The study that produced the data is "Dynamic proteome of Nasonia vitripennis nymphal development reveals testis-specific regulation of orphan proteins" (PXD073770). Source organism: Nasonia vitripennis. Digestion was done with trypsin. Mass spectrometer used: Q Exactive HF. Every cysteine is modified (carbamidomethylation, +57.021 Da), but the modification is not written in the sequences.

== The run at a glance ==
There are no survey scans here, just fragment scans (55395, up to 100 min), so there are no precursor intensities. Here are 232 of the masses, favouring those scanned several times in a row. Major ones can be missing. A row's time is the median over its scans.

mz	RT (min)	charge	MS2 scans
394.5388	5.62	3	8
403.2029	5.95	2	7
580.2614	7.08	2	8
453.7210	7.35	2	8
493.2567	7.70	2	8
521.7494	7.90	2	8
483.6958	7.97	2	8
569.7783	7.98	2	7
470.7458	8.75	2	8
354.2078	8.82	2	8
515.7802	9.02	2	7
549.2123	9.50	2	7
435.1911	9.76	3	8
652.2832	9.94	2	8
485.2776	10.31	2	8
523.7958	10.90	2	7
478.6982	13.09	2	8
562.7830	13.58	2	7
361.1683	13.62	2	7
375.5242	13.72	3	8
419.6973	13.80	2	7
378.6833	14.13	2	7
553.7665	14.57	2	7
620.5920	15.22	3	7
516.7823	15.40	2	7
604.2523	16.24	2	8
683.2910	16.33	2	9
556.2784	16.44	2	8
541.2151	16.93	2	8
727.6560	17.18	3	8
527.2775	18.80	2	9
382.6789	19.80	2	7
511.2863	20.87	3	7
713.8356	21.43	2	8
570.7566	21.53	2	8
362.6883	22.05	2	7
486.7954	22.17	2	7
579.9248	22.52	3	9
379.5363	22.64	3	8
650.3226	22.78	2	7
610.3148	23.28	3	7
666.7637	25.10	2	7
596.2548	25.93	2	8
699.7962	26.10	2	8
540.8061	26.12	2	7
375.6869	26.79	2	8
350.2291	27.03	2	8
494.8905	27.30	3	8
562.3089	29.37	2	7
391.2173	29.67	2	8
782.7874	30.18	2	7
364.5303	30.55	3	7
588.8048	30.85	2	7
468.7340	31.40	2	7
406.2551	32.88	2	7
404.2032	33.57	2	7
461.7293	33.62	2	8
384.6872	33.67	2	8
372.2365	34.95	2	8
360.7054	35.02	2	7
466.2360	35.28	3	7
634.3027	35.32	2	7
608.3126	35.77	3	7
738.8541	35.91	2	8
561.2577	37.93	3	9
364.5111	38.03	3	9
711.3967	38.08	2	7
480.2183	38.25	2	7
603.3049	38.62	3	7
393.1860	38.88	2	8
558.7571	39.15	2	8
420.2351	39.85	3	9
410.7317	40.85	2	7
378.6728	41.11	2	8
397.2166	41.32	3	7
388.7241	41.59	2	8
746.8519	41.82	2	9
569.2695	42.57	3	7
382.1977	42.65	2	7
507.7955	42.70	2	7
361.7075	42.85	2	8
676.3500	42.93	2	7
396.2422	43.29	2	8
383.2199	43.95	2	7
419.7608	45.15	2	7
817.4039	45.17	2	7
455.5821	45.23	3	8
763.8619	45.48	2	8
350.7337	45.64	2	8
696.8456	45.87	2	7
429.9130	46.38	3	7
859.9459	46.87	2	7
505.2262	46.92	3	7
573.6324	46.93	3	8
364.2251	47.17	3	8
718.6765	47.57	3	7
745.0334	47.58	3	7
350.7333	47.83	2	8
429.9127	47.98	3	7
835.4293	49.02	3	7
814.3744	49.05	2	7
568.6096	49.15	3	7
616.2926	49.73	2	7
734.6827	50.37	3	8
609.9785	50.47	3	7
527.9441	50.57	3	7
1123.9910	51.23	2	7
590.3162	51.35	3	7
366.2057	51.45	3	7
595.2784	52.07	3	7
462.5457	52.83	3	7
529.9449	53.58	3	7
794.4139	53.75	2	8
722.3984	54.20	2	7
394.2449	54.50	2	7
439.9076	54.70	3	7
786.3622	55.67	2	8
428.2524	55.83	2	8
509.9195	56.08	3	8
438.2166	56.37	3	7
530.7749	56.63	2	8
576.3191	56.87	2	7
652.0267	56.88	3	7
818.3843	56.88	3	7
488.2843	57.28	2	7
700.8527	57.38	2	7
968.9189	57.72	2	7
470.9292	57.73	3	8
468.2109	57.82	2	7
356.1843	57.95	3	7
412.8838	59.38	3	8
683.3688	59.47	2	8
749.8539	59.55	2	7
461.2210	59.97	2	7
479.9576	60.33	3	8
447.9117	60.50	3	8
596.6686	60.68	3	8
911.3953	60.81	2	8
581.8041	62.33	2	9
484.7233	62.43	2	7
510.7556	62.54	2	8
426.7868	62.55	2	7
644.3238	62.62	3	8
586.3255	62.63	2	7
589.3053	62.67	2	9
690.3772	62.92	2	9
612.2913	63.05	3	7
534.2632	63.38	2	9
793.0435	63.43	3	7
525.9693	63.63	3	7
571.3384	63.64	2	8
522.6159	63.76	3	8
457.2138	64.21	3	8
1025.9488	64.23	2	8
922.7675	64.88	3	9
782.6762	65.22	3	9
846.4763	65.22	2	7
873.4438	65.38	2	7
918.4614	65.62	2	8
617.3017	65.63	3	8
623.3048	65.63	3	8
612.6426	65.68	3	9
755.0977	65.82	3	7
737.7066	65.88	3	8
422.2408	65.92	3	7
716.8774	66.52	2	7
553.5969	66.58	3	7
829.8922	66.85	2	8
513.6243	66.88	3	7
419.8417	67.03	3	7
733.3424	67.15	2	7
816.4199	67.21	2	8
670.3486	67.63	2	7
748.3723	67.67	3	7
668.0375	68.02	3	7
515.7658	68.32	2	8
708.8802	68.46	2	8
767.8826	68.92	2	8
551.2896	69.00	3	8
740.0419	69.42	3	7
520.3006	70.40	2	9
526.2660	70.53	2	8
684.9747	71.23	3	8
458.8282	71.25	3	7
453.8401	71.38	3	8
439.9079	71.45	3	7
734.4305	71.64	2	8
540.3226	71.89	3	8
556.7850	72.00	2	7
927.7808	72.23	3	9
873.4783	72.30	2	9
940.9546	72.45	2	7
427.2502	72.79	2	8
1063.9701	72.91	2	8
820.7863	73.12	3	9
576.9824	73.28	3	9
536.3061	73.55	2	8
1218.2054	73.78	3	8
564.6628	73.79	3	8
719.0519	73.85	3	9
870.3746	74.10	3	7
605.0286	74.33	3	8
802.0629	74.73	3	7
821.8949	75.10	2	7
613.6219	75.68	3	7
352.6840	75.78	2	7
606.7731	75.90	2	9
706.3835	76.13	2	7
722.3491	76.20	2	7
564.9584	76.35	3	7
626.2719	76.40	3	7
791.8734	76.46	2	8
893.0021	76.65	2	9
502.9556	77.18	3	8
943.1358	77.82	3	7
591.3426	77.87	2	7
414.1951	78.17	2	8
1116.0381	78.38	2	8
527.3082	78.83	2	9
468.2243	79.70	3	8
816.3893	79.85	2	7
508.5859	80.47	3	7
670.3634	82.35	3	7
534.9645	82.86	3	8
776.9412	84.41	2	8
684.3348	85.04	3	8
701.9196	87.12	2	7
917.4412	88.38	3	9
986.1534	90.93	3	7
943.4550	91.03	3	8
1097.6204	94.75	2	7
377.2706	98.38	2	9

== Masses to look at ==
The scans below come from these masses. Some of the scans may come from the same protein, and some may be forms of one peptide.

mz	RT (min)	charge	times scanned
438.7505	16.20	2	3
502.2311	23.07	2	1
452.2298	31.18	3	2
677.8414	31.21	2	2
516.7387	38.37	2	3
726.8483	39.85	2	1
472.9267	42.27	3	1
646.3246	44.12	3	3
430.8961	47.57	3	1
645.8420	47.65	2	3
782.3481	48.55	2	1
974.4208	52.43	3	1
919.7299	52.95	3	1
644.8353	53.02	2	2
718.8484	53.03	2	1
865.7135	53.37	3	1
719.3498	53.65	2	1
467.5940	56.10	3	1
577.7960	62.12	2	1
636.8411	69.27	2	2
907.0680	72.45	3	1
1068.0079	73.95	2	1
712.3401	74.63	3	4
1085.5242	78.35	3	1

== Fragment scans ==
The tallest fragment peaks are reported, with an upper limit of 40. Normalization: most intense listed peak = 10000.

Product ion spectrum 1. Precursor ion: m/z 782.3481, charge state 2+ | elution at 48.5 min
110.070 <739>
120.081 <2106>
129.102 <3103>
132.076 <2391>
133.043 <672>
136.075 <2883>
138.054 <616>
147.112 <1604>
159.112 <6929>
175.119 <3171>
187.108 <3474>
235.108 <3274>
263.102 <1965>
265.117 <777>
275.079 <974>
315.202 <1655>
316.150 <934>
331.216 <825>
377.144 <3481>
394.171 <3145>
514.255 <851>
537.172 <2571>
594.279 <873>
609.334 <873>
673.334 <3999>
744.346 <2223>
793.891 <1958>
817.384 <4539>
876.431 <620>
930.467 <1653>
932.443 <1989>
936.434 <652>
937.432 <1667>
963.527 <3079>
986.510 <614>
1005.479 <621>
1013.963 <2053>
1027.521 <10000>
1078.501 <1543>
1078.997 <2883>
Annotation: 120.081 is F immonium, 129.102 is y1-H2O, 133.043 is C(cam) immonium, 147.112 is y1, 235.108 is a2, 263.102 is b2, 275.079 is NC internal, 315.202 is y3, 377.144 is b3, 537.172 is b4, 594.279 is y11^2+, 609.334 is y6-CH4SO, 673.334 is y6, 817.384 is y8, 930.467 is y9, 963.527 is y10-CH4SO, 1027.521 is y10
Sequences that fit:
1. DFNCPLGSPM(+15.99)NPAK [confident, 99%]
Source protein: Membrane metallo-endopeptidase-like 1 (A0A7M7H6E2)

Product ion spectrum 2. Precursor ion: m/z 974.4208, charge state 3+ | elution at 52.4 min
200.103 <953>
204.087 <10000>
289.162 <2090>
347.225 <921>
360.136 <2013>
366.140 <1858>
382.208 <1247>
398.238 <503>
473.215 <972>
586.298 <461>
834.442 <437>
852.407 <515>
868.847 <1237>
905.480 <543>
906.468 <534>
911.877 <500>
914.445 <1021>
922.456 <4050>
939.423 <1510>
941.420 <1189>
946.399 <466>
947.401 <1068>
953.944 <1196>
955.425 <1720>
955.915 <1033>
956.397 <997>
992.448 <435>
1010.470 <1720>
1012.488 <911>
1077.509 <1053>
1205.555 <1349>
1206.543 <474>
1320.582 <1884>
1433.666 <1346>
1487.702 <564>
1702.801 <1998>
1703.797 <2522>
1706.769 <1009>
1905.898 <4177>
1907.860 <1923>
Annotation: 200.103 is b2, 204.087 is HexNAc oxonium, 347.225 is y3, 360.136 is b3, 366.140 is HexHexNAc oxonium, 473.215 is b4, 586.298 is b5, 992.448 is b8, 1702.801 is Y0, 1703.797 is Y0 iso1, 1905.898 is Y1
Sequences that fit:
1. AQCIIDQYSN(+1216.42)YTVK at M+2 [probable, 90%]
Source protein: Membrane metallo-endopeptidase-like 1 (A0A7M7H6E2)

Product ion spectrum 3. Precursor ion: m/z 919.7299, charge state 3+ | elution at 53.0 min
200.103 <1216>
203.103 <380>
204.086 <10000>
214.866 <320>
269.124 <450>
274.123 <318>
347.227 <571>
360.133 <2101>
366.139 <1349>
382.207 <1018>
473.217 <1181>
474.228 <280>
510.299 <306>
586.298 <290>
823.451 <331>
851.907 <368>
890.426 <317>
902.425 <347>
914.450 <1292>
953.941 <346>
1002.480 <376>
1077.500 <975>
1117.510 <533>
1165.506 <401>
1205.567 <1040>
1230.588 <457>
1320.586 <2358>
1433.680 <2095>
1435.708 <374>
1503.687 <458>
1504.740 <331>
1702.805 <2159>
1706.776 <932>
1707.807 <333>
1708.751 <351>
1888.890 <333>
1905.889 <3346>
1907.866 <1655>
Annotation: 200.103 is b2, 204.086 is HexNAc oxonium, 347.227 is y3, 360.133 is b3, 366.139 is HexHexNAc oxonium, 473.217 is b4, 510.299 is y4, 586.298 is b5, 851.907 is Y0^2+, 1002.480 is y8, 1117.510 is y9, 1230.588 is y10, 1503.687 is y12, 1702.805 is Y0, 1905.889 is Y1
Sequences that fit:
1. AQCIIDQYSN(+1054.37)YTVK [probable, 90%]
Source protein: Membrane metallo-endopeptidase-like 1 (A0A7M7H6E2)

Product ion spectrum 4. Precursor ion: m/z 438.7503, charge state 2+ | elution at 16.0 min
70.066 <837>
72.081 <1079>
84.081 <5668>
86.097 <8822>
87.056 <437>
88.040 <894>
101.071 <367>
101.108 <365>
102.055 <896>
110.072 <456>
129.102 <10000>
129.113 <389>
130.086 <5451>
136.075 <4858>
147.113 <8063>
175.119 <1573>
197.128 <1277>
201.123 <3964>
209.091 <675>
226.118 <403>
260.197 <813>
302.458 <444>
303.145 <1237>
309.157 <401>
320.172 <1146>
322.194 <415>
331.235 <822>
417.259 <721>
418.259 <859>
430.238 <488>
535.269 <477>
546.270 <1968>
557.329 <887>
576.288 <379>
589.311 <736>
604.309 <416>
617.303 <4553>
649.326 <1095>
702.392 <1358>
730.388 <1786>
Annotation: 70.066 is P immonium, 84.081 is K-NH3 immonium, 86.097 is L/I immonium, 101.108 is K immonium, 102.055 is E immonium, 129.102 is y1-H2O, 129.113 is R immonium, 130.086 is y1-NH3, 136.075 is Y immonium, 147.113 is y1, 260.197 is y2, 303.145 is b2-NH3, 309.157 is b5^2+, 320.172 is b2, 331.235 is y3, 430.238 is parent-NH3^2+, 546.270 is b4, 557.329 is y5, 589.311 is a5, 617.303 is b5, 702.392 is a6, 730.388 is b6
Sequences that fit:
1. YRPEALK [probable, 95%]
Source protein: Membrane metallo-endopeptidase-like 1 (A0A7M7H6E2)

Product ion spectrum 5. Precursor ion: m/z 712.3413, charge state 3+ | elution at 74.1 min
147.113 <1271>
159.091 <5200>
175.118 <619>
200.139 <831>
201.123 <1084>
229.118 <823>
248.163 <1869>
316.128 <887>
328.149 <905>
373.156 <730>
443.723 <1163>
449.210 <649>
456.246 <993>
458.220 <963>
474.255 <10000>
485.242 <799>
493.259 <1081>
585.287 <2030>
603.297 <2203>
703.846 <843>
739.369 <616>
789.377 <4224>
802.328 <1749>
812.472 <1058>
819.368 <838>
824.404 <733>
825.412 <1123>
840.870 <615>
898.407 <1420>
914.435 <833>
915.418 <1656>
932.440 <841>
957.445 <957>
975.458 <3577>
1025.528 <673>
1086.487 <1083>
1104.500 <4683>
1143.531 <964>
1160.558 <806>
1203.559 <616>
Annotation: 147.113 is y1, 159.091 is W immonium, 229.118 is y4-NH3^2+, 248.163 is y2, 316.128 is EW internal, 328.149 is PET internal, 456.246 is y4-H2O, 474.255 is y4, 585.287 is y5-H2O, 603.297 is y5, 789.377 is y6, 802.328 is b7-NH3, 819.368 is b7, 914.435 is b8-H2O, 915.418 is b8-NH3, 932.440 is b8, 957.445 is y7-H2O, 975.458 is y7, 1086.487 is y8-H2O, 1104.500 is y8, 1143.531 is b10-NH3, 1160.558 is b10, 1203.559 is y9
Sequences that fit:
1. QFDKEGNLVEWWEPETK [confident, 99%]
Source protein: Membrane metallo-endopeptidase-like 1 (A0A7M7H6E2)

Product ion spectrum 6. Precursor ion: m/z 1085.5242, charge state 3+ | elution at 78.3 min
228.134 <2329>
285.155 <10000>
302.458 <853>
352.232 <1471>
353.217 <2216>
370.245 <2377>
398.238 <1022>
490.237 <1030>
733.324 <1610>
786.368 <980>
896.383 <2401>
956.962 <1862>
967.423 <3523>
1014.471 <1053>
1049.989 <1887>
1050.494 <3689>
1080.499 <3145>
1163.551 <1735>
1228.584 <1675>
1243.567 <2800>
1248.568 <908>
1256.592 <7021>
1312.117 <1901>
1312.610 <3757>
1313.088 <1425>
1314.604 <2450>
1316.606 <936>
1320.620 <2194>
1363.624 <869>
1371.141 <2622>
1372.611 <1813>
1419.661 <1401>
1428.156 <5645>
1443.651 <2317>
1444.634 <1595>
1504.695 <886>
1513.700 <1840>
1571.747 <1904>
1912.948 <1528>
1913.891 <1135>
Annotation: 228.134 is b2, 285.155 is b3, 370.245 is a4, 398.238 is b4, 490.237 is y3, 733.324 is y5, 786.368 is y12^2+, 896.383 is y6, 956.962 is y16^2+, 967.423 is y7, 1014.471 is y17^2+, 1049.989 is y18^2+, 1050.494 is y18^2+ iso1, 1080.499 is y8, 1163.551 is y20^2+, 1243.567 is y9, 1256.592 is y22^2+, 1312.117 is y23-NH3^2+, 1312.610 is y23-NH3^2+ iso1, 1314.604 is y10, 1320.620 is y23^2+, 1371.141 is y24^2+, 1419.661 is y25-NH3^2+, 1428.156 is y25^2+, 1443.651 is y11, 1504.695 is y27-NH3^2+, 1571.747 is y12
Sequences that fit:
1. INGINTQGENIADNGGIKEAYLAYNEWER at M+2 [probable, 95%]
2. INGIN(+0.98)TQGENIADNGGIKEAYLAYNEWER at M+1 [unlikely, 5%]
Deamidation and a 13C precursor both add about 1 Da.
Source protein: Membrane metallo-endopeptidase-like 1 (A0A7M7H6E2)

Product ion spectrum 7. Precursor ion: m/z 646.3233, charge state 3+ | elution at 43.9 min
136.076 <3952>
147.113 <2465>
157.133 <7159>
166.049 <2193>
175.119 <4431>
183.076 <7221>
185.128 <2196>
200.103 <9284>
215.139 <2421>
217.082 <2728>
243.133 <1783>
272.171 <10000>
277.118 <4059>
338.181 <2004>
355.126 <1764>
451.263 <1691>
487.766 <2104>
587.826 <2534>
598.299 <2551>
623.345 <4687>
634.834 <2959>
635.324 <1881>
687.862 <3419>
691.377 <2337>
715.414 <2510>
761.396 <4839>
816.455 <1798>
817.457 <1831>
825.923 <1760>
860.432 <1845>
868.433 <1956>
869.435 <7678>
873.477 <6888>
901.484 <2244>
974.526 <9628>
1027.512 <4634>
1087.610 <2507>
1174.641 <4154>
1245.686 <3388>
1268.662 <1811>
Annotation: 175.119 is y1, 183.076 is b2-NH3, 200.103 is b2, 215.139 is LT internal, 217.082 is SE internal, 272.171 is y2, 277.118 is EF internal, 487.766 is y9^2+, 587.826 is y11^2+, 623.345 is y12^2+, 687.862 is y13^2+, 715.414 is y6, 761.396 is y14^2+, 816.455 is y7, 817.457 is y7 iso1, 825.923 is y15^2+, 860.432 is y16-H2O^2+, 869.435 is y16^2+, 873.477 is y8, 974.526 is y9, 1087.610 is y10, 1174.641 is y11, 1245.686 is y12
Sequences that fit:
1. AQSEFEASLTGTSVKEPR [confident, 99%]
Source protein: Membrane metallo-endopeptidase-like 1 (A0A7M7H6E2)

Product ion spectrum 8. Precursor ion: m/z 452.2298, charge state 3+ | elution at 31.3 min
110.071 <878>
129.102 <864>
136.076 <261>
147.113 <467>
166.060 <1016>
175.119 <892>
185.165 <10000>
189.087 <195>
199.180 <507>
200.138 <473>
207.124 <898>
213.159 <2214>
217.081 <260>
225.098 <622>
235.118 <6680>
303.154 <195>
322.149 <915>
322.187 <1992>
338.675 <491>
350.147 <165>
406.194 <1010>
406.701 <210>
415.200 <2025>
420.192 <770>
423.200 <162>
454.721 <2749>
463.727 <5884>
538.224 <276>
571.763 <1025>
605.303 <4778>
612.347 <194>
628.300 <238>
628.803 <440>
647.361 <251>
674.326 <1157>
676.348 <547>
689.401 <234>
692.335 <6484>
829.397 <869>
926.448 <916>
Annotation: 110.071 is H immonium, 175.119 is y1, 185.165 is a2, 189.087 is TD-CO internal, 207.124 is PH-CO internal, 213.159 is b2, 217.081 is TD internal, 225.098 is HS internal, 235.118 is PH internal, 303.154 is y5^2+, 322.149 is PHS internal, 322.187 is y2, 350.147 is DPH internal, 406.194 is y7-H2O^2+, 415.200 is y7^2+, 454.721 is y8-H2O^2+, 463.727 is y8^2+, 571.763 is y10^2+, 605.303 is y5, 628.300 is y11^2+, 674.326 is y6-H2O, 692.335 is y6, 829.397 is y7, 926.448 is y8
Sequences that fit:
1. VITDPHSPGEFR [confident, 99%]
Source protein: Membrane metallo-endopeptidase-like 1 (A0A7M7H6E2)

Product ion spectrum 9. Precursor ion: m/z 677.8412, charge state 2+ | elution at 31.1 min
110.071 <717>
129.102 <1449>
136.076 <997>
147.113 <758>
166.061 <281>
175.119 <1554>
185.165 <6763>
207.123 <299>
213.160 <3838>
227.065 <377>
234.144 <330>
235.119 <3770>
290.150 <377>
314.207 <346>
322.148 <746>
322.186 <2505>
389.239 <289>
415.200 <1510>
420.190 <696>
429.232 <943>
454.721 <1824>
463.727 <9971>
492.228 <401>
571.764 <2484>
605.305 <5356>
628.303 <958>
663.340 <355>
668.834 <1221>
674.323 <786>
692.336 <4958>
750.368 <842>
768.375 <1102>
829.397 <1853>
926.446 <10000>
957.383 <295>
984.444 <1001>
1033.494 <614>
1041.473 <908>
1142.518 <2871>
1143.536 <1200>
Same neutral mass as scan 8, in a different charge state and at about the same time. Shared peaks include that scan's y5, y6, y7, y7^2+, y8, y8^2+, y10^2+ and y11^2+.
Annotation: 110.071 is H immonium, 175.119 is y1, 185.165 is a2, 207.123 is PH-CO internal, 213.160 is b2, 235.119 is PH internal, 314.207 is b3, 322.148 is PHS internal, 322.186 is y2, 415.200 is y7^2+, 429.232 is b4, 454.721 is y8-H2O^2+, 463.727 is y8^2+, 571.764 is y10^2+, 605.305 is y5, 628.303 is y11^2+, 663.340 is b6, 668.834 is parent-H2O^2+, 674.323 is y6-H2O, 692.336 is y6, 829.397 is y7, 926.446 is y8, 1033.494 is b10, 1041.473 is y9, 1142.518 is y10
Sequences that fit:
1. VITDPHSPGEFR [confident, 99%]
Source protein: Membrane metallo-endopeptidase-like 1 (A0A7M7H6E2)

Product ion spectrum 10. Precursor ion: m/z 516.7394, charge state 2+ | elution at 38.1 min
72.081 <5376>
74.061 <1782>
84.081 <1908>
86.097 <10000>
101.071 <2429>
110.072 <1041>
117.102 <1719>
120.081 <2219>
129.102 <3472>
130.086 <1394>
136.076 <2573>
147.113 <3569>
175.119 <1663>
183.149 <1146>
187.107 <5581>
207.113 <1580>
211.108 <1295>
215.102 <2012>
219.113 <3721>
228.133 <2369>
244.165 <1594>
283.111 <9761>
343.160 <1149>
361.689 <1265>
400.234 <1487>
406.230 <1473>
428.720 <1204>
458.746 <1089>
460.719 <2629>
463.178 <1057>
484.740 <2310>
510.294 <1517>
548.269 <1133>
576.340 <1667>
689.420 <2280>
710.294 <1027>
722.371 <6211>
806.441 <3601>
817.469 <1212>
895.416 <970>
Annotation: 84.081 is K-NH3 immonium, 86.097 is L/I immonium, 129.102 is y1-H2O, 130.086 is y1-NH3, 136.076 is Y immonium, 147.113 is y1, 283.111 is a2, 361.689 is y6^2+, 406.230 is y3-NH3, 484.740 is parent-CH4SO^2+, 510.294 is y4, 722.371 is y6
Sequences that fit:
1. M(+15.99)YPDSYLK [probable, 90%]
Source protein: Membrane metallo-endopeptidase-like 1 (A0A7M7H6E2)

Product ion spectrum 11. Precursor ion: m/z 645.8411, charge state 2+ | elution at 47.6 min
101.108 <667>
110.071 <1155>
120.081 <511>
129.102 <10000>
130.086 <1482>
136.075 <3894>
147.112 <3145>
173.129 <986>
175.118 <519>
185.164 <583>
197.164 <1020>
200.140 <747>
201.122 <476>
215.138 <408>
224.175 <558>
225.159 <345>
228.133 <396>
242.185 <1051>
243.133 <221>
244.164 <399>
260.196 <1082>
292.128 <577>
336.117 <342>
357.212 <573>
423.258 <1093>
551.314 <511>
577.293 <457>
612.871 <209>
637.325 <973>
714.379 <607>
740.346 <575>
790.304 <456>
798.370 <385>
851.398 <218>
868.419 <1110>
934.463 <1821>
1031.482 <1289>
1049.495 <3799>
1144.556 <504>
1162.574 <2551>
Annotation: 101.108 is a1, 129.102 is y1-H2O, 130.086 is y1-NH3, 136.075 is Y immonium, 147.112 is y1, 224.175 is b2-H2O, 225.159 is b2-NH3, 242.185 is b2, 260.196 is y2, 292.128 is YQ internal, 336.117 is DGY internal, 357.212 is b3, 423.258 is y3, 551.314 is y4, 577.293 is b5, 637.325 is parent-NH3^2+, 714.379 is y5, 851.398 is b7-NH3, 868.419 is b7, 934.463 is y7, 1031.482 is b8, 1049.495 is y8, 1144.556 is b9, 1162.574 is y9
Sequences that fit:
1. KLDGYYQYLK [confident, 99%]
Source protein: Membrane metallo-endopeptidase-like 1 (A0A7M7H6E2)

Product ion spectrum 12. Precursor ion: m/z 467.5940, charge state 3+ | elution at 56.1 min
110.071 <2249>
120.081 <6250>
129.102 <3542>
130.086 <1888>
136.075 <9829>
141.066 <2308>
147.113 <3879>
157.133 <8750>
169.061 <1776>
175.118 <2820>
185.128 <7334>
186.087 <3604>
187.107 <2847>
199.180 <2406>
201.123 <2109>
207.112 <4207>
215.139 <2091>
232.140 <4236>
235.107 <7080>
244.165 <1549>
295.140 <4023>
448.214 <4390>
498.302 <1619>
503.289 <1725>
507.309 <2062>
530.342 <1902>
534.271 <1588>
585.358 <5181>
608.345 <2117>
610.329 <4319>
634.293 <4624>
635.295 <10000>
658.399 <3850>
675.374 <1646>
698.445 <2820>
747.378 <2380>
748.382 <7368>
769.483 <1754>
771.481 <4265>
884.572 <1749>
Annotation: 129.102 is y1-H2O, 130.086 is y1-NH3, 147.113 is y1, 169.061 is b2-NH3, 186.087 is b2, 498.302 is y8-H2O^2+, 507.309 is y8^2+, 530.342 is y4, 608.345 is y10^2+, 658.399 is y5, 771.481 is y6, 884.572 is y7
Sequences that fit:
1. ANAMEIIQNIRK [confident, 99%]
Source protein: Membrane metallo-endopeptidase-like 1 (A0A7M7H6E2)

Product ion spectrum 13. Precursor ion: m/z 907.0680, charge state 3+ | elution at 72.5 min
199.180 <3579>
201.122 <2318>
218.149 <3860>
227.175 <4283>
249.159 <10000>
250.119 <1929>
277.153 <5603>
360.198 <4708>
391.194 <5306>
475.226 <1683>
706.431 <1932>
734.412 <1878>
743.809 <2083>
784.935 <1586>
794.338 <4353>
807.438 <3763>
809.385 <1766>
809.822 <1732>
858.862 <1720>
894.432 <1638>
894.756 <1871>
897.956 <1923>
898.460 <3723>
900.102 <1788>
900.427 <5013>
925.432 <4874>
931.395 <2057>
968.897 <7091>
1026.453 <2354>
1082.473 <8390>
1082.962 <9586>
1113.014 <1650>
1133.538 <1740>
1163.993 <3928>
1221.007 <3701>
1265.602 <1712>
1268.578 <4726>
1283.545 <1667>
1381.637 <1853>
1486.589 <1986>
Annotation: 249.159 is a2, 277.153 is b2, 360.198 is y3, 391.194 is b3, 475.226 is y4, 743.809 is y13^2+, 794.338 is y7, 858.862 is y15^2+, 931.395 is y8, 968.897 is y17^2+, 1082.473 is y20^2+, 1163.993 is y21^2+, 1221.007 is y22^2+, 1268.578 is y23-H2O^2+, 1486.589 is y13
Sequences that fit:
1. YLNYGGIGYVMGHEMTHGFDDQGR at M+2 [probable, 90%]
Source protein: Membrane metallo-endopeptidase-like 1 (A0A7M7H6E2)

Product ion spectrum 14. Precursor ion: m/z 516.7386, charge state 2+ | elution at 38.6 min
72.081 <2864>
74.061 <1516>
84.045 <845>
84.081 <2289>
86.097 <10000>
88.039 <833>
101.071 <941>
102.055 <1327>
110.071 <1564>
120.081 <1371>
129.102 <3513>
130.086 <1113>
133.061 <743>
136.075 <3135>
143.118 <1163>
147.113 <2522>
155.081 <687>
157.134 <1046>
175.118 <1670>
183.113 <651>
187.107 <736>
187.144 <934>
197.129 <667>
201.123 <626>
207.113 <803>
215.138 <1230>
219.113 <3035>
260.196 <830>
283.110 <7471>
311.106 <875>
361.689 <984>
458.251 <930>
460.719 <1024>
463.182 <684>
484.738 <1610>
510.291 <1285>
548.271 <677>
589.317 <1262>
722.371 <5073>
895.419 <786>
The same precursor as scan 10 and at about the same time. The peaks in common include scan 10's y1, y4, y6 and y6^2+.
Annotation: 84.081 is K-NH3 immonium, 86.097 is L/I immonium, 88.039 is D immonium, 129.102 is y1-H2O, 130.086 is y1-NH3, 136.075 is Y immonium, 147.113 is y1, 260.196 is y2, 283.110 is a2, 311.106 is b2, 361.689 is y6^2+, 463.182 is YPDS internal, 484.738 is parent-CH4SO^2+, 510.291 is y4, 722.371 is y6
Sequences that fit:
1. M(+15.99)YPDSYLK [confident, 99%]
Source protein: Membrane metallo-endopeptidase-like 1 (A0A7M7H6E2)

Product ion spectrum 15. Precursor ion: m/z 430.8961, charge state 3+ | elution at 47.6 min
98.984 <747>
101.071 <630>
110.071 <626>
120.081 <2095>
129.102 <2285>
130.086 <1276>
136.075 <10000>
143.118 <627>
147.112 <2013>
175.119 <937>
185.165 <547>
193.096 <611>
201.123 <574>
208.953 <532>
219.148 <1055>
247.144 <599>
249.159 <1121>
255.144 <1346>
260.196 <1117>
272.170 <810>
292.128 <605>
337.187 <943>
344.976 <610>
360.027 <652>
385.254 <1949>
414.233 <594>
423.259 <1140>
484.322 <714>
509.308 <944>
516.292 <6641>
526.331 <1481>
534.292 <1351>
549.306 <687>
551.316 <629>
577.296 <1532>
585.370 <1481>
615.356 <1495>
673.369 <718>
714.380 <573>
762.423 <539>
The same neutral mass as scan 11, at another charge and at about the same time. Shared peaks include that scan's b5, y1, y2, y3, y4 and y5.
Annotation: 101.071 is Q immonium, 129.102 is y1-H2O, 130.086 is y1-NH3, 136.075 is Y immonium, 147.112 is y1, 260.196 is y2, 414.233 is b4, 423.259 is y3, 534.292 is y4-NH3, 549.306 is a5, 551.316 is y4, 577.296 is b5, 714.380 is y5
Sequences that fit:
1. KLDGYYQYLK [confident, 99%]
Source protein: Membrane metallo-endopeptidase-like 1 (A0A7M7H6E2)
Likely co-fragmented peptide: KLAVNM(+15.99)VPFPR (3+), giving 175.119 is y1, 272.170 is y2, 516.292 is y4, 526.331 is b5, 615.356 is y5, 673.369 is b6

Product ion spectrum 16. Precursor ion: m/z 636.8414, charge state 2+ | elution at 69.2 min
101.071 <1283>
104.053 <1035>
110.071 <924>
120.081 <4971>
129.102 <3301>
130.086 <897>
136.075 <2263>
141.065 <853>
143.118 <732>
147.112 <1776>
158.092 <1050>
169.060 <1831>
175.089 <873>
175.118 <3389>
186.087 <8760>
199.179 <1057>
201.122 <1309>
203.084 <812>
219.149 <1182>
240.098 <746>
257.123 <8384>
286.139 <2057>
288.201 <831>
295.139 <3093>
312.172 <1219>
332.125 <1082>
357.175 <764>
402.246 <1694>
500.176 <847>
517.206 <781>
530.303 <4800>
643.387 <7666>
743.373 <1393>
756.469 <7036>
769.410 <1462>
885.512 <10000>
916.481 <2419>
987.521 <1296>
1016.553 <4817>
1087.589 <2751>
Against scan 12, this peptide measures about 128.09 Da lighter. The peaks in common include scan 12's b2. Shifted by that mass: that scan's y4 to 402.246 (y3 here), y5 to 530.303 (y4 here), y6 to 643.387 (y5 here), y7 to 756.469 (y6 here).
Annotation: 101.071 is Q immonium, 104.053 is M immonium, 158.092 is a2, 169.060 is b2-NH3, 175.089 is AM-CO internal, 175.118 is y1, 186.087 is b2, 203.084 is AM internal, 240.098 is b3-NH3, 257.123 is b3, 288.201 is y2, 332.125 is AME internal, 402.246 is y3, 500.176 is b5-NH3, 517.206 is b5, 530.303 is y4, 643.387 is y5, 743.373 is b7, 756.469 is y6, 885.512 is y7, 1016.553 is y8, 1087.589 is y9
Sequences that fit:
1. ANAMEIIQNIR [confident, 99%]
Source protein: Membrane metallo-endopeptidase-like 1 (A0A7M7H6E2)

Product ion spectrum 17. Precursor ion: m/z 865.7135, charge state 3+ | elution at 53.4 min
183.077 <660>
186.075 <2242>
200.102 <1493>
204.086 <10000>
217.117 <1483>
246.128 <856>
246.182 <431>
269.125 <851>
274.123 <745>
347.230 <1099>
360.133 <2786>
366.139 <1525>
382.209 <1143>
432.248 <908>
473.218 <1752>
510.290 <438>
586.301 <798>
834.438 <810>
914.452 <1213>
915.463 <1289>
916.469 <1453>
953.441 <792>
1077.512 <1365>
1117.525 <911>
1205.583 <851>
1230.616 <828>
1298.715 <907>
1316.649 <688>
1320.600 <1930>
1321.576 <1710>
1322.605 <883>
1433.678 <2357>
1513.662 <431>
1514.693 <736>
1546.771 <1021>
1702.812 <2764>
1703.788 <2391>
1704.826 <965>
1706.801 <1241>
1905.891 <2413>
Annotation: 183.077 is b2-NH3, 186.075 is HexNAc-H2O oxonium, 200.102 is b2, 204.086 is HexNAc oxonium, 246.128 is CI-CO internal, 246.182 is y2, 274.123 is CI internal, 347.230 is y3, 360.133 is b3, 366.139 is HexHexNAc oxonium, 473.218 is b4, 510.290 is y4, 586.301 is b5, 953.441 is Y1^2+, 1117.525 is y9, 1230.616 is y10, 1702.812 is Y0, 1905.891 is Y1
Sequences that fit:
1. AQCIIDQYSN(+892.32)YTVK [probable, 90%]
Source protein: Membrane metallo-endopeptidase-like 1 (A0A7M7H6E2)

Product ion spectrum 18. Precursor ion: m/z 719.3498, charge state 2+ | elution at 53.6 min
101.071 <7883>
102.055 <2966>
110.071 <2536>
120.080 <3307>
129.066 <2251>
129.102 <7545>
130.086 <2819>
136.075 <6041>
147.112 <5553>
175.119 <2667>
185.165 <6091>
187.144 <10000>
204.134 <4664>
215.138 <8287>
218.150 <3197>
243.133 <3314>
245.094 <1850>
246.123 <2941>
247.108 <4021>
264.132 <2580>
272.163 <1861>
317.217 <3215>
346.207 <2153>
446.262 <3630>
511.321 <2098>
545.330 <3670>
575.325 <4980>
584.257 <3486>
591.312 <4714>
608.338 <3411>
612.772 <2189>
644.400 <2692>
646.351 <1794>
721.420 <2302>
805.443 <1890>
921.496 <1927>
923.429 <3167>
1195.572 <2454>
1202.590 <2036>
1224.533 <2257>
Annotation: 102.055 is E immonium, 120.080 is F immonium, 129.102 is y1-H2O, 130.086 is y1-NH3, 147.112 is y1, 185.165 is a2, 218.150 is y2, 584.257 is y10^2+, 591.312 is y5, 612.772 is y11^2+, 923.429 is y8, 1224.533 is y11
Sequences that fit:
1. VIGPM(+15.99)SNMPEFAK at M+1 [probable, 95%]
Source protein: Membrane metallo-endopeptidase-like 1 (A0A7M7H6E2)
Likely co-fragmented peptide: LENCNYVVELGK (2+), giving 204.134 is y2, 243.133 is b2, 317.217 is y3, 446.262 is y4, 545.330 is y5, 644.400 is y6, 921.496 is y8, 1195.572 is y10

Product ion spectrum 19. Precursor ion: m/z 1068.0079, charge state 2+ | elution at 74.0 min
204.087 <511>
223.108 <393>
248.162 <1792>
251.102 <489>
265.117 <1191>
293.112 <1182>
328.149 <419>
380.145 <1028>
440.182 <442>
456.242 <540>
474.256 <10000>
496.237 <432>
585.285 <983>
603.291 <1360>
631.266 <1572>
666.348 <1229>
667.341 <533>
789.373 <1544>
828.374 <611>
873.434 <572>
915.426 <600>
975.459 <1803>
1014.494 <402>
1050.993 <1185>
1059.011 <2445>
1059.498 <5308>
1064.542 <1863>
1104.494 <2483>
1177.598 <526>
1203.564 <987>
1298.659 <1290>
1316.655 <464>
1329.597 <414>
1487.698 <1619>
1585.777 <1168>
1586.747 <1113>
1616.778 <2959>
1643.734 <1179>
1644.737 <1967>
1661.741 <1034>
The same neutral mass as scan 5, in a different charge state and at about the same time. Shared peaks include that scan's y2, y4, y5, y6, y7, y8 and y9.
Annotation: 248.162 is y2, 328.149 is PET internal, 456.242 is y4-H2O, 474.256 is y4, 585.285 is y5-H2O, 603.291 is y5, 631.266 is b5-NH3, 789.373 is y6, 915.426 is b8-NH3, 975.459 is y7, 1014.494 is b9-NH3, 1059.011 is parent-H2O^2+, 1059.498 is parent-NH3^2+, 1104.494 is y8, 1203.564 is y9, 1298.659 is y10-H2O, 1316.655 is y10, 1329.597 is b11-NH3, 1487.698 is y12, 1616.778 is y13, 1643.734 is b13-H2O, 1644.737 is b13-NH3, 1661.741 is b13
Sequences that fit:
1. QFDKEGNLVEWWEPETK [confident, 99%]
Source protein: Membrane metallo-endopeptidase-like 1 (A0A7M7H6E2)

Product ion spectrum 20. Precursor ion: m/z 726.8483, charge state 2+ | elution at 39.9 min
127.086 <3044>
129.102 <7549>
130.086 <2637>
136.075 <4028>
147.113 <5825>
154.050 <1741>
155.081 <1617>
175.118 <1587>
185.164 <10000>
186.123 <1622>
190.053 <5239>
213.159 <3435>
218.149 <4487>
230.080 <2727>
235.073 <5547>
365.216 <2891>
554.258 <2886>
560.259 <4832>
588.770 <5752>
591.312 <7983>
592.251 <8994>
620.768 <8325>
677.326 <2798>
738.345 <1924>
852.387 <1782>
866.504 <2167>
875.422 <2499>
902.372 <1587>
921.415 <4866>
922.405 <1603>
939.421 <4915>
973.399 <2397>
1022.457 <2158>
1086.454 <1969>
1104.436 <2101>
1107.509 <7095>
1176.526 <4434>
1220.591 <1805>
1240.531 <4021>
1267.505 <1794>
Annotation: 127.086 is GP-CO internal, 129.102 is y1-H2O, 130.086 is y1-NH3, 147.113 is y1, 155.081 is GP internal, 185.164 is a2, 213.159 is b2, 218.149 is y2, 235.073 is M(+15.99)S internal, 365.216 is y3, 588.770 is y11-CH4SO^2+, 591.312 is y5, 620.768 is y11^2+, 738.345 is y6, 852.387 is y7, 875.422 is y8-CH4SO, 921.415 is y8-H2O, 939.421 is y8, 1022.457 is y9-CH4SO, 1086.454 is y9, 1176.526 is y11-CH4SO, 1240.531 is y11
Sequences that fit:
1. VIGPM(+15.99)SNM(+15.99)PEFAK [confident, 99%]
Source protein: Membrane metallo-endopeptidase-like 1 (A0A7M7H6E2)

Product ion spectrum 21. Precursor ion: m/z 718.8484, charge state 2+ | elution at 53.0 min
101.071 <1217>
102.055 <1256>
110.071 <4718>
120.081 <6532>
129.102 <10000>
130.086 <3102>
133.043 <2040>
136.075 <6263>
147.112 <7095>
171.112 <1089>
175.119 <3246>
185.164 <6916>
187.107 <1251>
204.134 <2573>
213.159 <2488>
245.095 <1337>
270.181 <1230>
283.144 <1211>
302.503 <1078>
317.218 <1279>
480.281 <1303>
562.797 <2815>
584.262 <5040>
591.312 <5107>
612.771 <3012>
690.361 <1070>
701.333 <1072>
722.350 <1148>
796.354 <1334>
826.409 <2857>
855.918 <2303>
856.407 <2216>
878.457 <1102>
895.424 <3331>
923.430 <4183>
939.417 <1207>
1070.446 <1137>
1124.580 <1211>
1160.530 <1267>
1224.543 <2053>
Relative to scan 20, the neutral mass is about 16.00 Da lighter. Shared peaks include that scan's b2, y1 and y5. Moved by the same mass, divided by the ion's charge: that scan's y6 to 722.350, y8 to 923.430, y11 to 1224.543, y11^2+ to 612.771.
Annotation: 102.055 is E immonium, 120.081 is F immonium, 129.102 is y1-H2O, 130.086 is y1-NH3, 147.112 is y1, 171.112 is IG internal, 185.164 is a2, 213.159 is b2, 245.095 is PM(+15.99) internal, 270.181 is b3, 584.262 is y10^2+, 591.312 is y5, 612.771 is y11^2+, 722.350 is y6, 923.430 is y8, 1160.530 is y11-CH4SO, 1224.543 is y11
Sequences that fit:
1. VIGPM(+15.99)SNMPEFAK [confident, 98%]
Source protein: Membrane metallo-endopeptidase-like 1 (A0A7M7H6E2)

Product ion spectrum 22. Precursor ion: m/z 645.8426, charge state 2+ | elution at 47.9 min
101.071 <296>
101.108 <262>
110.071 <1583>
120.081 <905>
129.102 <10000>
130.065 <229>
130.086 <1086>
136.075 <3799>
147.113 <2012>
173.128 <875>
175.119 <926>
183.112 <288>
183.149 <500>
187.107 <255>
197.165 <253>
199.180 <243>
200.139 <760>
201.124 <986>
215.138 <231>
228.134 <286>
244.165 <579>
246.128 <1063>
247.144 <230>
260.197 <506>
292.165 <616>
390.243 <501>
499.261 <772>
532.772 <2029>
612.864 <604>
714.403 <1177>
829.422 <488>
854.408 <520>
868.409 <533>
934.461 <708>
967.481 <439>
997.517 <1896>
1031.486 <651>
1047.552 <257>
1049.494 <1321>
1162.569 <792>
The same precursor as scan 11 and at about the same time. Shared peaks include scan 11's b7, b8, y1, y2, y7, y8 and y9.
Annotation: 101.071 is Q immonium, 101.108 is a1, 129.102 is y1-H2O, 130.086 is y1-NH3, 136.075 is Y immonium, 147.113 is y1, 260.197 is y2, 868.409 is b7, 934.461 is y7, 1031.486 is b8, 1049.494 is y8, 1162.569 is y9
Sequences that fit:
1. KLDGYYQYLK [confident, 99%]
Source protein: Membrane metallo-endopeptidase-like 1 (A0A7M7H6E2)

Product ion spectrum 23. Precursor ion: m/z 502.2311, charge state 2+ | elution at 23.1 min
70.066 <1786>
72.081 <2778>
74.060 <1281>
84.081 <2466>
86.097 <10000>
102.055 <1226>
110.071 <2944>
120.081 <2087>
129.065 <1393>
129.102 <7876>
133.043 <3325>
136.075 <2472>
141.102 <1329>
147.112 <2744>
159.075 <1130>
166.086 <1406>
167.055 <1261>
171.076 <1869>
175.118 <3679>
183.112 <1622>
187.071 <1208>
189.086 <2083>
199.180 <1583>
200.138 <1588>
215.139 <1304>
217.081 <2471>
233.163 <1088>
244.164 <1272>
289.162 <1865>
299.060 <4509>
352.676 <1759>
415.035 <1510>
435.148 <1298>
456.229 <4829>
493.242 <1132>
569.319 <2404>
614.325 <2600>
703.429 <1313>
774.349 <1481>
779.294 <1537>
Annotation: 74.060 is a1, 86.097 is L/I immonium, 110.071 is H immonium, 175.118 is y1, 189.086 is a2, 217.081 is b2, 435.148 is b3, 456.229 is y4, 569.319 is y5
Sequences that fit:
1. TDW(+31.99)ISHGR [probable, 90%]
Source protein: Membrane metallo-endopeptidase-like 1 (A0A7M7H6E2)

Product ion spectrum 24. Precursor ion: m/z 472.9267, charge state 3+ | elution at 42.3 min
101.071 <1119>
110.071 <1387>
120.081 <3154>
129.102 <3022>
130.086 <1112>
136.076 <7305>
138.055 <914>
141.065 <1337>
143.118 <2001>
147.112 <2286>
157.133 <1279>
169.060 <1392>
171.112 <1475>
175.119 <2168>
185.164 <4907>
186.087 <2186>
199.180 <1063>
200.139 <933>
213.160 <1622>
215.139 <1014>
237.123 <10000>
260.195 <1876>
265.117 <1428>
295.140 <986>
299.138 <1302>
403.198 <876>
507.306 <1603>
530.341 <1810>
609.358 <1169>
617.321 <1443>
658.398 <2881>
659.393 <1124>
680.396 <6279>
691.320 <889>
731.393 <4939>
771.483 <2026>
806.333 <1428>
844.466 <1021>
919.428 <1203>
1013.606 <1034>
Against scan 12, this peptide measures about 16.00 Da heavier. Recurring here: scan 12's b2, y1, y4, y5, y6 and y8^2+.
Annotation: 101.071 is Q immonium, 129.102 is y1-H2O, 130.086 is y1-NH3, 147.112 is y1, 169.060 is b2-NH3, 186.087 is b2, 200.139 is y3-NH3^2+, 507.306 is y8^2+, 530.341 is y4, 658.398 is y5, 771.483 is y6, 1013.606 is y8
Sequences that fit:
1. ANAM(+15.99)EIIQNIRK [confident, 99%]
Source protein: Membrane metallo-endopeptidase-like 1 (A0A7M7H6E2)

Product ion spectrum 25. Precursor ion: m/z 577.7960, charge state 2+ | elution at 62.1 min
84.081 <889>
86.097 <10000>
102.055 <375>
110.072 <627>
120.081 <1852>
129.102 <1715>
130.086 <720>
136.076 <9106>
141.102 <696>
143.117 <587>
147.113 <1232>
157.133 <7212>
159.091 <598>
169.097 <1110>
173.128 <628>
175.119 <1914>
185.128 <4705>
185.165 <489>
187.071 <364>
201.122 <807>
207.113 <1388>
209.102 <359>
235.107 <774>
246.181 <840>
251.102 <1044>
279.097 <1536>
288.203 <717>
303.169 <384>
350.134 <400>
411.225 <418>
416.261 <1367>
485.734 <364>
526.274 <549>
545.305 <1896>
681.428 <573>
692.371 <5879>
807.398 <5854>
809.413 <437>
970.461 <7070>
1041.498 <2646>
Annotation: 86.097 is L/I immonium, 102.055 is E immonium, 120.081 is F immonium, 136.076 is Y immonium, 157.133 is a2, 175.119 is y1, 185.128 is b2, 207.113 is AY-CO internal, 235.107 is AY internal, 251.102 is YD-CO internal, 279.097 is YD internal, 288.203 is y2, 350.134 is AYD internal, 416.261 is y3, 485.734 is y7^2+, 545.305 is y4, 692.371 is y5, 807.398 is y6, 970.461 is y7, 1041.498 is y8
Sequences that fit:
1. LAYDFEQLR [confident, 99%]
Source protein: Membrane metallo-endopeptidase-like 1 (A0A7M7H6E2)

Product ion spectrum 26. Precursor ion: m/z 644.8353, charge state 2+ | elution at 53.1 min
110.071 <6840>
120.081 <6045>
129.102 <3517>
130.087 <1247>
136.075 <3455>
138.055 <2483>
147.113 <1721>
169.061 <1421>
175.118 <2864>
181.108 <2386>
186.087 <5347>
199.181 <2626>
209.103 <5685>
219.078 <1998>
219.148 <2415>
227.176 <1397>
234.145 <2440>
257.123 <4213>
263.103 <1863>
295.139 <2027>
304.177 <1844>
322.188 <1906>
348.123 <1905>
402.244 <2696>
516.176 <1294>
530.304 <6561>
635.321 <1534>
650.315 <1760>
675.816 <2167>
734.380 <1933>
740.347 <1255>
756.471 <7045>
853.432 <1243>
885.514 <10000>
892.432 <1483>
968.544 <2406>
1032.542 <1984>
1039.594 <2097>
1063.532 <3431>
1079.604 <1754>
Against scan 16, the neutral mass is about 15.99 Da heavier. Shared peaks include scan 16's b2, b3, y1, y3, y4, y6 and y7. Shifted by that mass: scan 16's y8 to 1032.542.
Annotation: 169.061 is b2-NH3, 175.118 is y1, 186.087 is b2, 257.123 is b3, 348.123 is AM(+15.99)E internal, 402.244 is y3, 516.176 is b5-NH3, 530.304 is y4, 756.471 is y6, 885.514 is y7, 968.544 is y8-CH4SO, 1032.542 is y8, 1039.594 is y9-CH4SO
Sequences that fit:
1. ANAM(+15.99)EIIQNIR [confident, 99%]
Source protein: Membrane metallo-endopeptidase-like 1 (A0A7M7H6E2)

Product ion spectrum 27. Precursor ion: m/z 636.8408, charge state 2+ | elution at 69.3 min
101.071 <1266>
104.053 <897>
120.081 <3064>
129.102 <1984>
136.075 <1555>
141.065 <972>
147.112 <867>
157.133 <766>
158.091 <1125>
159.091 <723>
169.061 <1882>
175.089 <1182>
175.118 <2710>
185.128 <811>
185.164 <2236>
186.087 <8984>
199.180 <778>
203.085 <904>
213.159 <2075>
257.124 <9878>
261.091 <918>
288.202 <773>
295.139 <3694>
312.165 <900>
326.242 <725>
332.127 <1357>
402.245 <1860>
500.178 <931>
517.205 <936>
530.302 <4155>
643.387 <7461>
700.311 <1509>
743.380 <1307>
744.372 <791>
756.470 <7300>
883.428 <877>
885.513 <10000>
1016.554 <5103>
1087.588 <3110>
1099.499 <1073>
The same precursor as scan 16 and at about the same time. Shared peaks include that scan's y2, y3, y4, y5, y6, y7, y8 and y9.
Annotation: 101.071 is Q immonium, 104.053 is M immonium, 158.091 is a2, 169.061 is b2-NH3, 175.089 is AM-CO internal, 175.118 is y1, 186.087 is b2, 203.085 is AM internal, 257.124 is b3, 261.091 is ME internal, 288.202 is y2, 332.127 is AME internal, 402.245 is y3, 500.178 is b5-NH3, 517.205 is b5, 530.302 is y4, 643.387 is y5, 743.380 is b7, 756.470 is y6, 885.513 is y7, 1016.554 is y8, 1087.588 is y9
Sequences that fit:
1. ANAMEIIQNIR [confident, 99%]
Source protein: Membrane metallo-endopeptidase-like 1 (A0A7M7H6E2)

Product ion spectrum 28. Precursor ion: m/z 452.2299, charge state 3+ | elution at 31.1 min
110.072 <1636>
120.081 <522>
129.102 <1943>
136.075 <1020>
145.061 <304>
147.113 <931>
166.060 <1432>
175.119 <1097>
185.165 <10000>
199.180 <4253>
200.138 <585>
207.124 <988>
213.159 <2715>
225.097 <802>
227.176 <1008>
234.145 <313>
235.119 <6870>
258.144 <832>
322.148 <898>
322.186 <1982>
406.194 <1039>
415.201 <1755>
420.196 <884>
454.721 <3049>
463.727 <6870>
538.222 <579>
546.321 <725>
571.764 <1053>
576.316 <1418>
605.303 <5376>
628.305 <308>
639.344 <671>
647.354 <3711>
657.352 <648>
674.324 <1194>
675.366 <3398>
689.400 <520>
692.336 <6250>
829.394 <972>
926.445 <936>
Same neutral mass as scan 9, in a different charge state and at about the same time. The peaks in common include that scan's y5, y6, y7, y7^2+, y8, y8^2+, y10^2+ and y11^2+.
Annotation: 110.072 is H immonium, 120.081 is F immonium, 175.119 is y1, 185.165 is a2, 207.124 is PH-CO internal, 213.159 is b2, 225.097 is HS internal, 235.119 is PH internal, 322.148 is PHS internal, 322.186 is y2, 406.194 is y7-H2O^2+, 415.201 is y7^2+, 454.721 is y8-H2O^2+, 463.727 is y8^2+, 571.764 is y10^2+, 605.303 is y5, 628.305 is y11^2+, 674.324 is y6-H2O, 692.336 is y6, 829.394 is y7, 926.445 is y8
Sequences that fit:
1. VITDPHSPGEFR [confident, 99%]
Source protein: Membrane metallo-endopeptidase-like 1 (A0A7M7H6E2)

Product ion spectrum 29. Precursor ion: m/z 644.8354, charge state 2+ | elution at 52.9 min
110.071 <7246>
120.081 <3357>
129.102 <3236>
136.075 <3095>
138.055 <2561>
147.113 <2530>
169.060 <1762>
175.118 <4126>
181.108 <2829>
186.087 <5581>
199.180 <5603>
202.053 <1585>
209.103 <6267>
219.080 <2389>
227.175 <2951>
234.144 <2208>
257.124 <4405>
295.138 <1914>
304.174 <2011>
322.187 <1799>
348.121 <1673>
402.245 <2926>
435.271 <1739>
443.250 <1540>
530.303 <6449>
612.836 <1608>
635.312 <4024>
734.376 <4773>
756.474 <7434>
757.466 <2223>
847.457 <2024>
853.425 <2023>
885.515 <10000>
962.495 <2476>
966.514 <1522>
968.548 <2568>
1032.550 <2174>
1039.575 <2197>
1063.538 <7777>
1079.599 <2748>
Same precursor as scan 26 and at about the same time. Recurring here: that scan's b2, b3, y1, y3, y4, y6, y7 and y8.
Annotation: 169.060 is b2-NH3, 175.118 is y1, 186.087 is b2, 257.124 is b3, 348.121 is AM(+15.99)E internal, 402.245 is y3, 530.303 is y4, 612.836 is parent-CH4SO^2+, 756.474 is y6, 885.515 is y7, 968.548 is y8-CH4SO, 1032.550 is y8
Sequences that fit:
1. ANAM(+15.99)EIIQNIR [confident, 99%]
Source protein: Membrane metallo-endopeptidase-like 1 (A0A7M7H6E2)
Likely co-fragmented peptide: ILTDIVNTSTGR (2+), giving 227.175 is b2, 443.250 is b4, 635.312 is y6, 734.376 is y7, 847.457 is y8, 962.495 is y9, 1063.538 is y10

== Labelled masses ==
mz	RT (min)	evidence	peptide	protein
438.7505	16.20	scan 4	YRPEALK	Membrane metallo-endopeptidase-like 1 (A0A7M7H6E2)
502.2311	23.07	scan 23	TDW(+31.99)ISHGR	Membrane metallo-endopeptidase-like 1 (A0A7M7H6E2)
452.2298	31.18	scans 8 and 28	VITDPHSPGEFR	Membrane metallo-endopeptidase-like 1 (A0A7M7H6E2)
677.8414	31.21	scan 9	VITDPHSPGEFR	Membrane metallo-endopeptidase-like 1 (A0A7M7H6E2)
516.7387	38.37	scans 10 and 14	M(+15.99)YPDSYLK	Membrane metallo-endopeptidase-like 1 (A0A7M7H6E2)
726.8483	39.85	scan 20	VIGPM(+15.99)SNM(+15.99)PEFAK	Membrane metallo-endopeptidase-like 1 (A0A7M7H6E2)
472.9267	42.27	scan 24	ANAM(+15.99)EIIQNIRK	Membrane metallo-endopeptidase-like 1 (A0A7M7H6E2)
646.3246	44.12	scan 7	AQSEFEASLTGTSVKEPR	Membrane metallo-endopeptidase-like 1 (A0A7M7H6E2)
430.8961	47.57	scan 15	KLDGYYQYLK	Membrane metallo-endopeptidase-like 1 (A0A7M7H6E2)
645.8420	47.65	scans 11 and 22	KLDGYYQYLK	Membrane metallo-endopeptidase-like 1 (A0A7M7H6E2)
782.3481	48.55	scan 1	DFNCPLGSPM(+15.99)NPAK	Membrane metallo-endopeptidase-like 1 (A0A7M7H6E2)
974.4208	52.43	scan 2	AQCIIDQYSN(+1216.42)YTVK at M+2	Membrane metallo-endopeptidase-like 1 (A0A7M7H6E2)
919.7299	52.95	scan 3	AQCIIDQYSN(+1054.37)YTVK	Membrane metallo-endopeptidase-like 1 (A0A7M7H6E2)
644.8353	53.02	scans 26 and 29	ANAM(+15.99)EIIQNIR	Membrane metallo-endopeptidase-like 1 (A0A7M7H6E2)
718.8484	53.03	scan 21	VIGPM(+15.99)SNMPEFAK	Membrane metallo-endopeptidase-like 1 (A0A7M7H6E2)
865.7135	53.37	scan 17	AQCIIDQYSN(+892.32)YTVK	Membrane metallo-endopeptidase-like 1 (A0A7M7H6E2)
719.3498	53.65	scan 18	VIGPM(+15.99)SNMPEFAK at M+1	Membrane metallo-endopeptidase-like 1 (A0A7M7H6E2)
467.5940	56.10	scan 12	ANAMEIIQNIRK	Membrane metallo-endopeptidase-like 1 (A0A7M7H6E2)
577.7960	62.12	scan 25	LAYDFEQLR	Membrane metallo-endopeptidase-like 1 (A0A7M7H6E2)
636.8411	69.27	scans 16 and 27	ANAMEIIQNIR	Membrane metallo-endopeptidase-like 1 (A0A7M7H6E2)
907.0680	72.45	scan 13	YLNYGGIGYVMGHEMTHGFDDQGR at M+2	Membrane metallo-endopeptidase-like 1 (A0A7M7H6E2)
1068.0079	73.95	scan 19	QFDKEGNLVEWWEPETK	Membrane metallo-endopeptidase-like 1 (A0A7M7H6E2)
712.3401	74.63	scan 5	QFDKEGNLVEWWEPETK	Membrane metallo-endopeptidase-like 1 (A0A7M7H6E2)
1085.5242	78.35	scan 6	INGINTQGENIADNGGIKEAYLAYNEWER at M+2	Membrane metallo-endopeptidase-like 1 (A0A7M7H6E2)

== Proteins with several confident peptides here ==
- Scans 1, 2, 3, 4, 5, 6, 7, 8, 9, 10, 11, 12, 13, 14, 15, 16, 17, 18, 19, 20, 21, 22, 23, 24, 25, 26, 27, 28 and 29: 15 peptides of Membrane metallo-endopeptidase-like 1 (A0A7M7H6E2). These scans cover residues 387-404, 435-446, 488-505, 515-523, 529-536, 570-610, 617-630, 636-664, 696-702 and 705-743 of its 748 residues.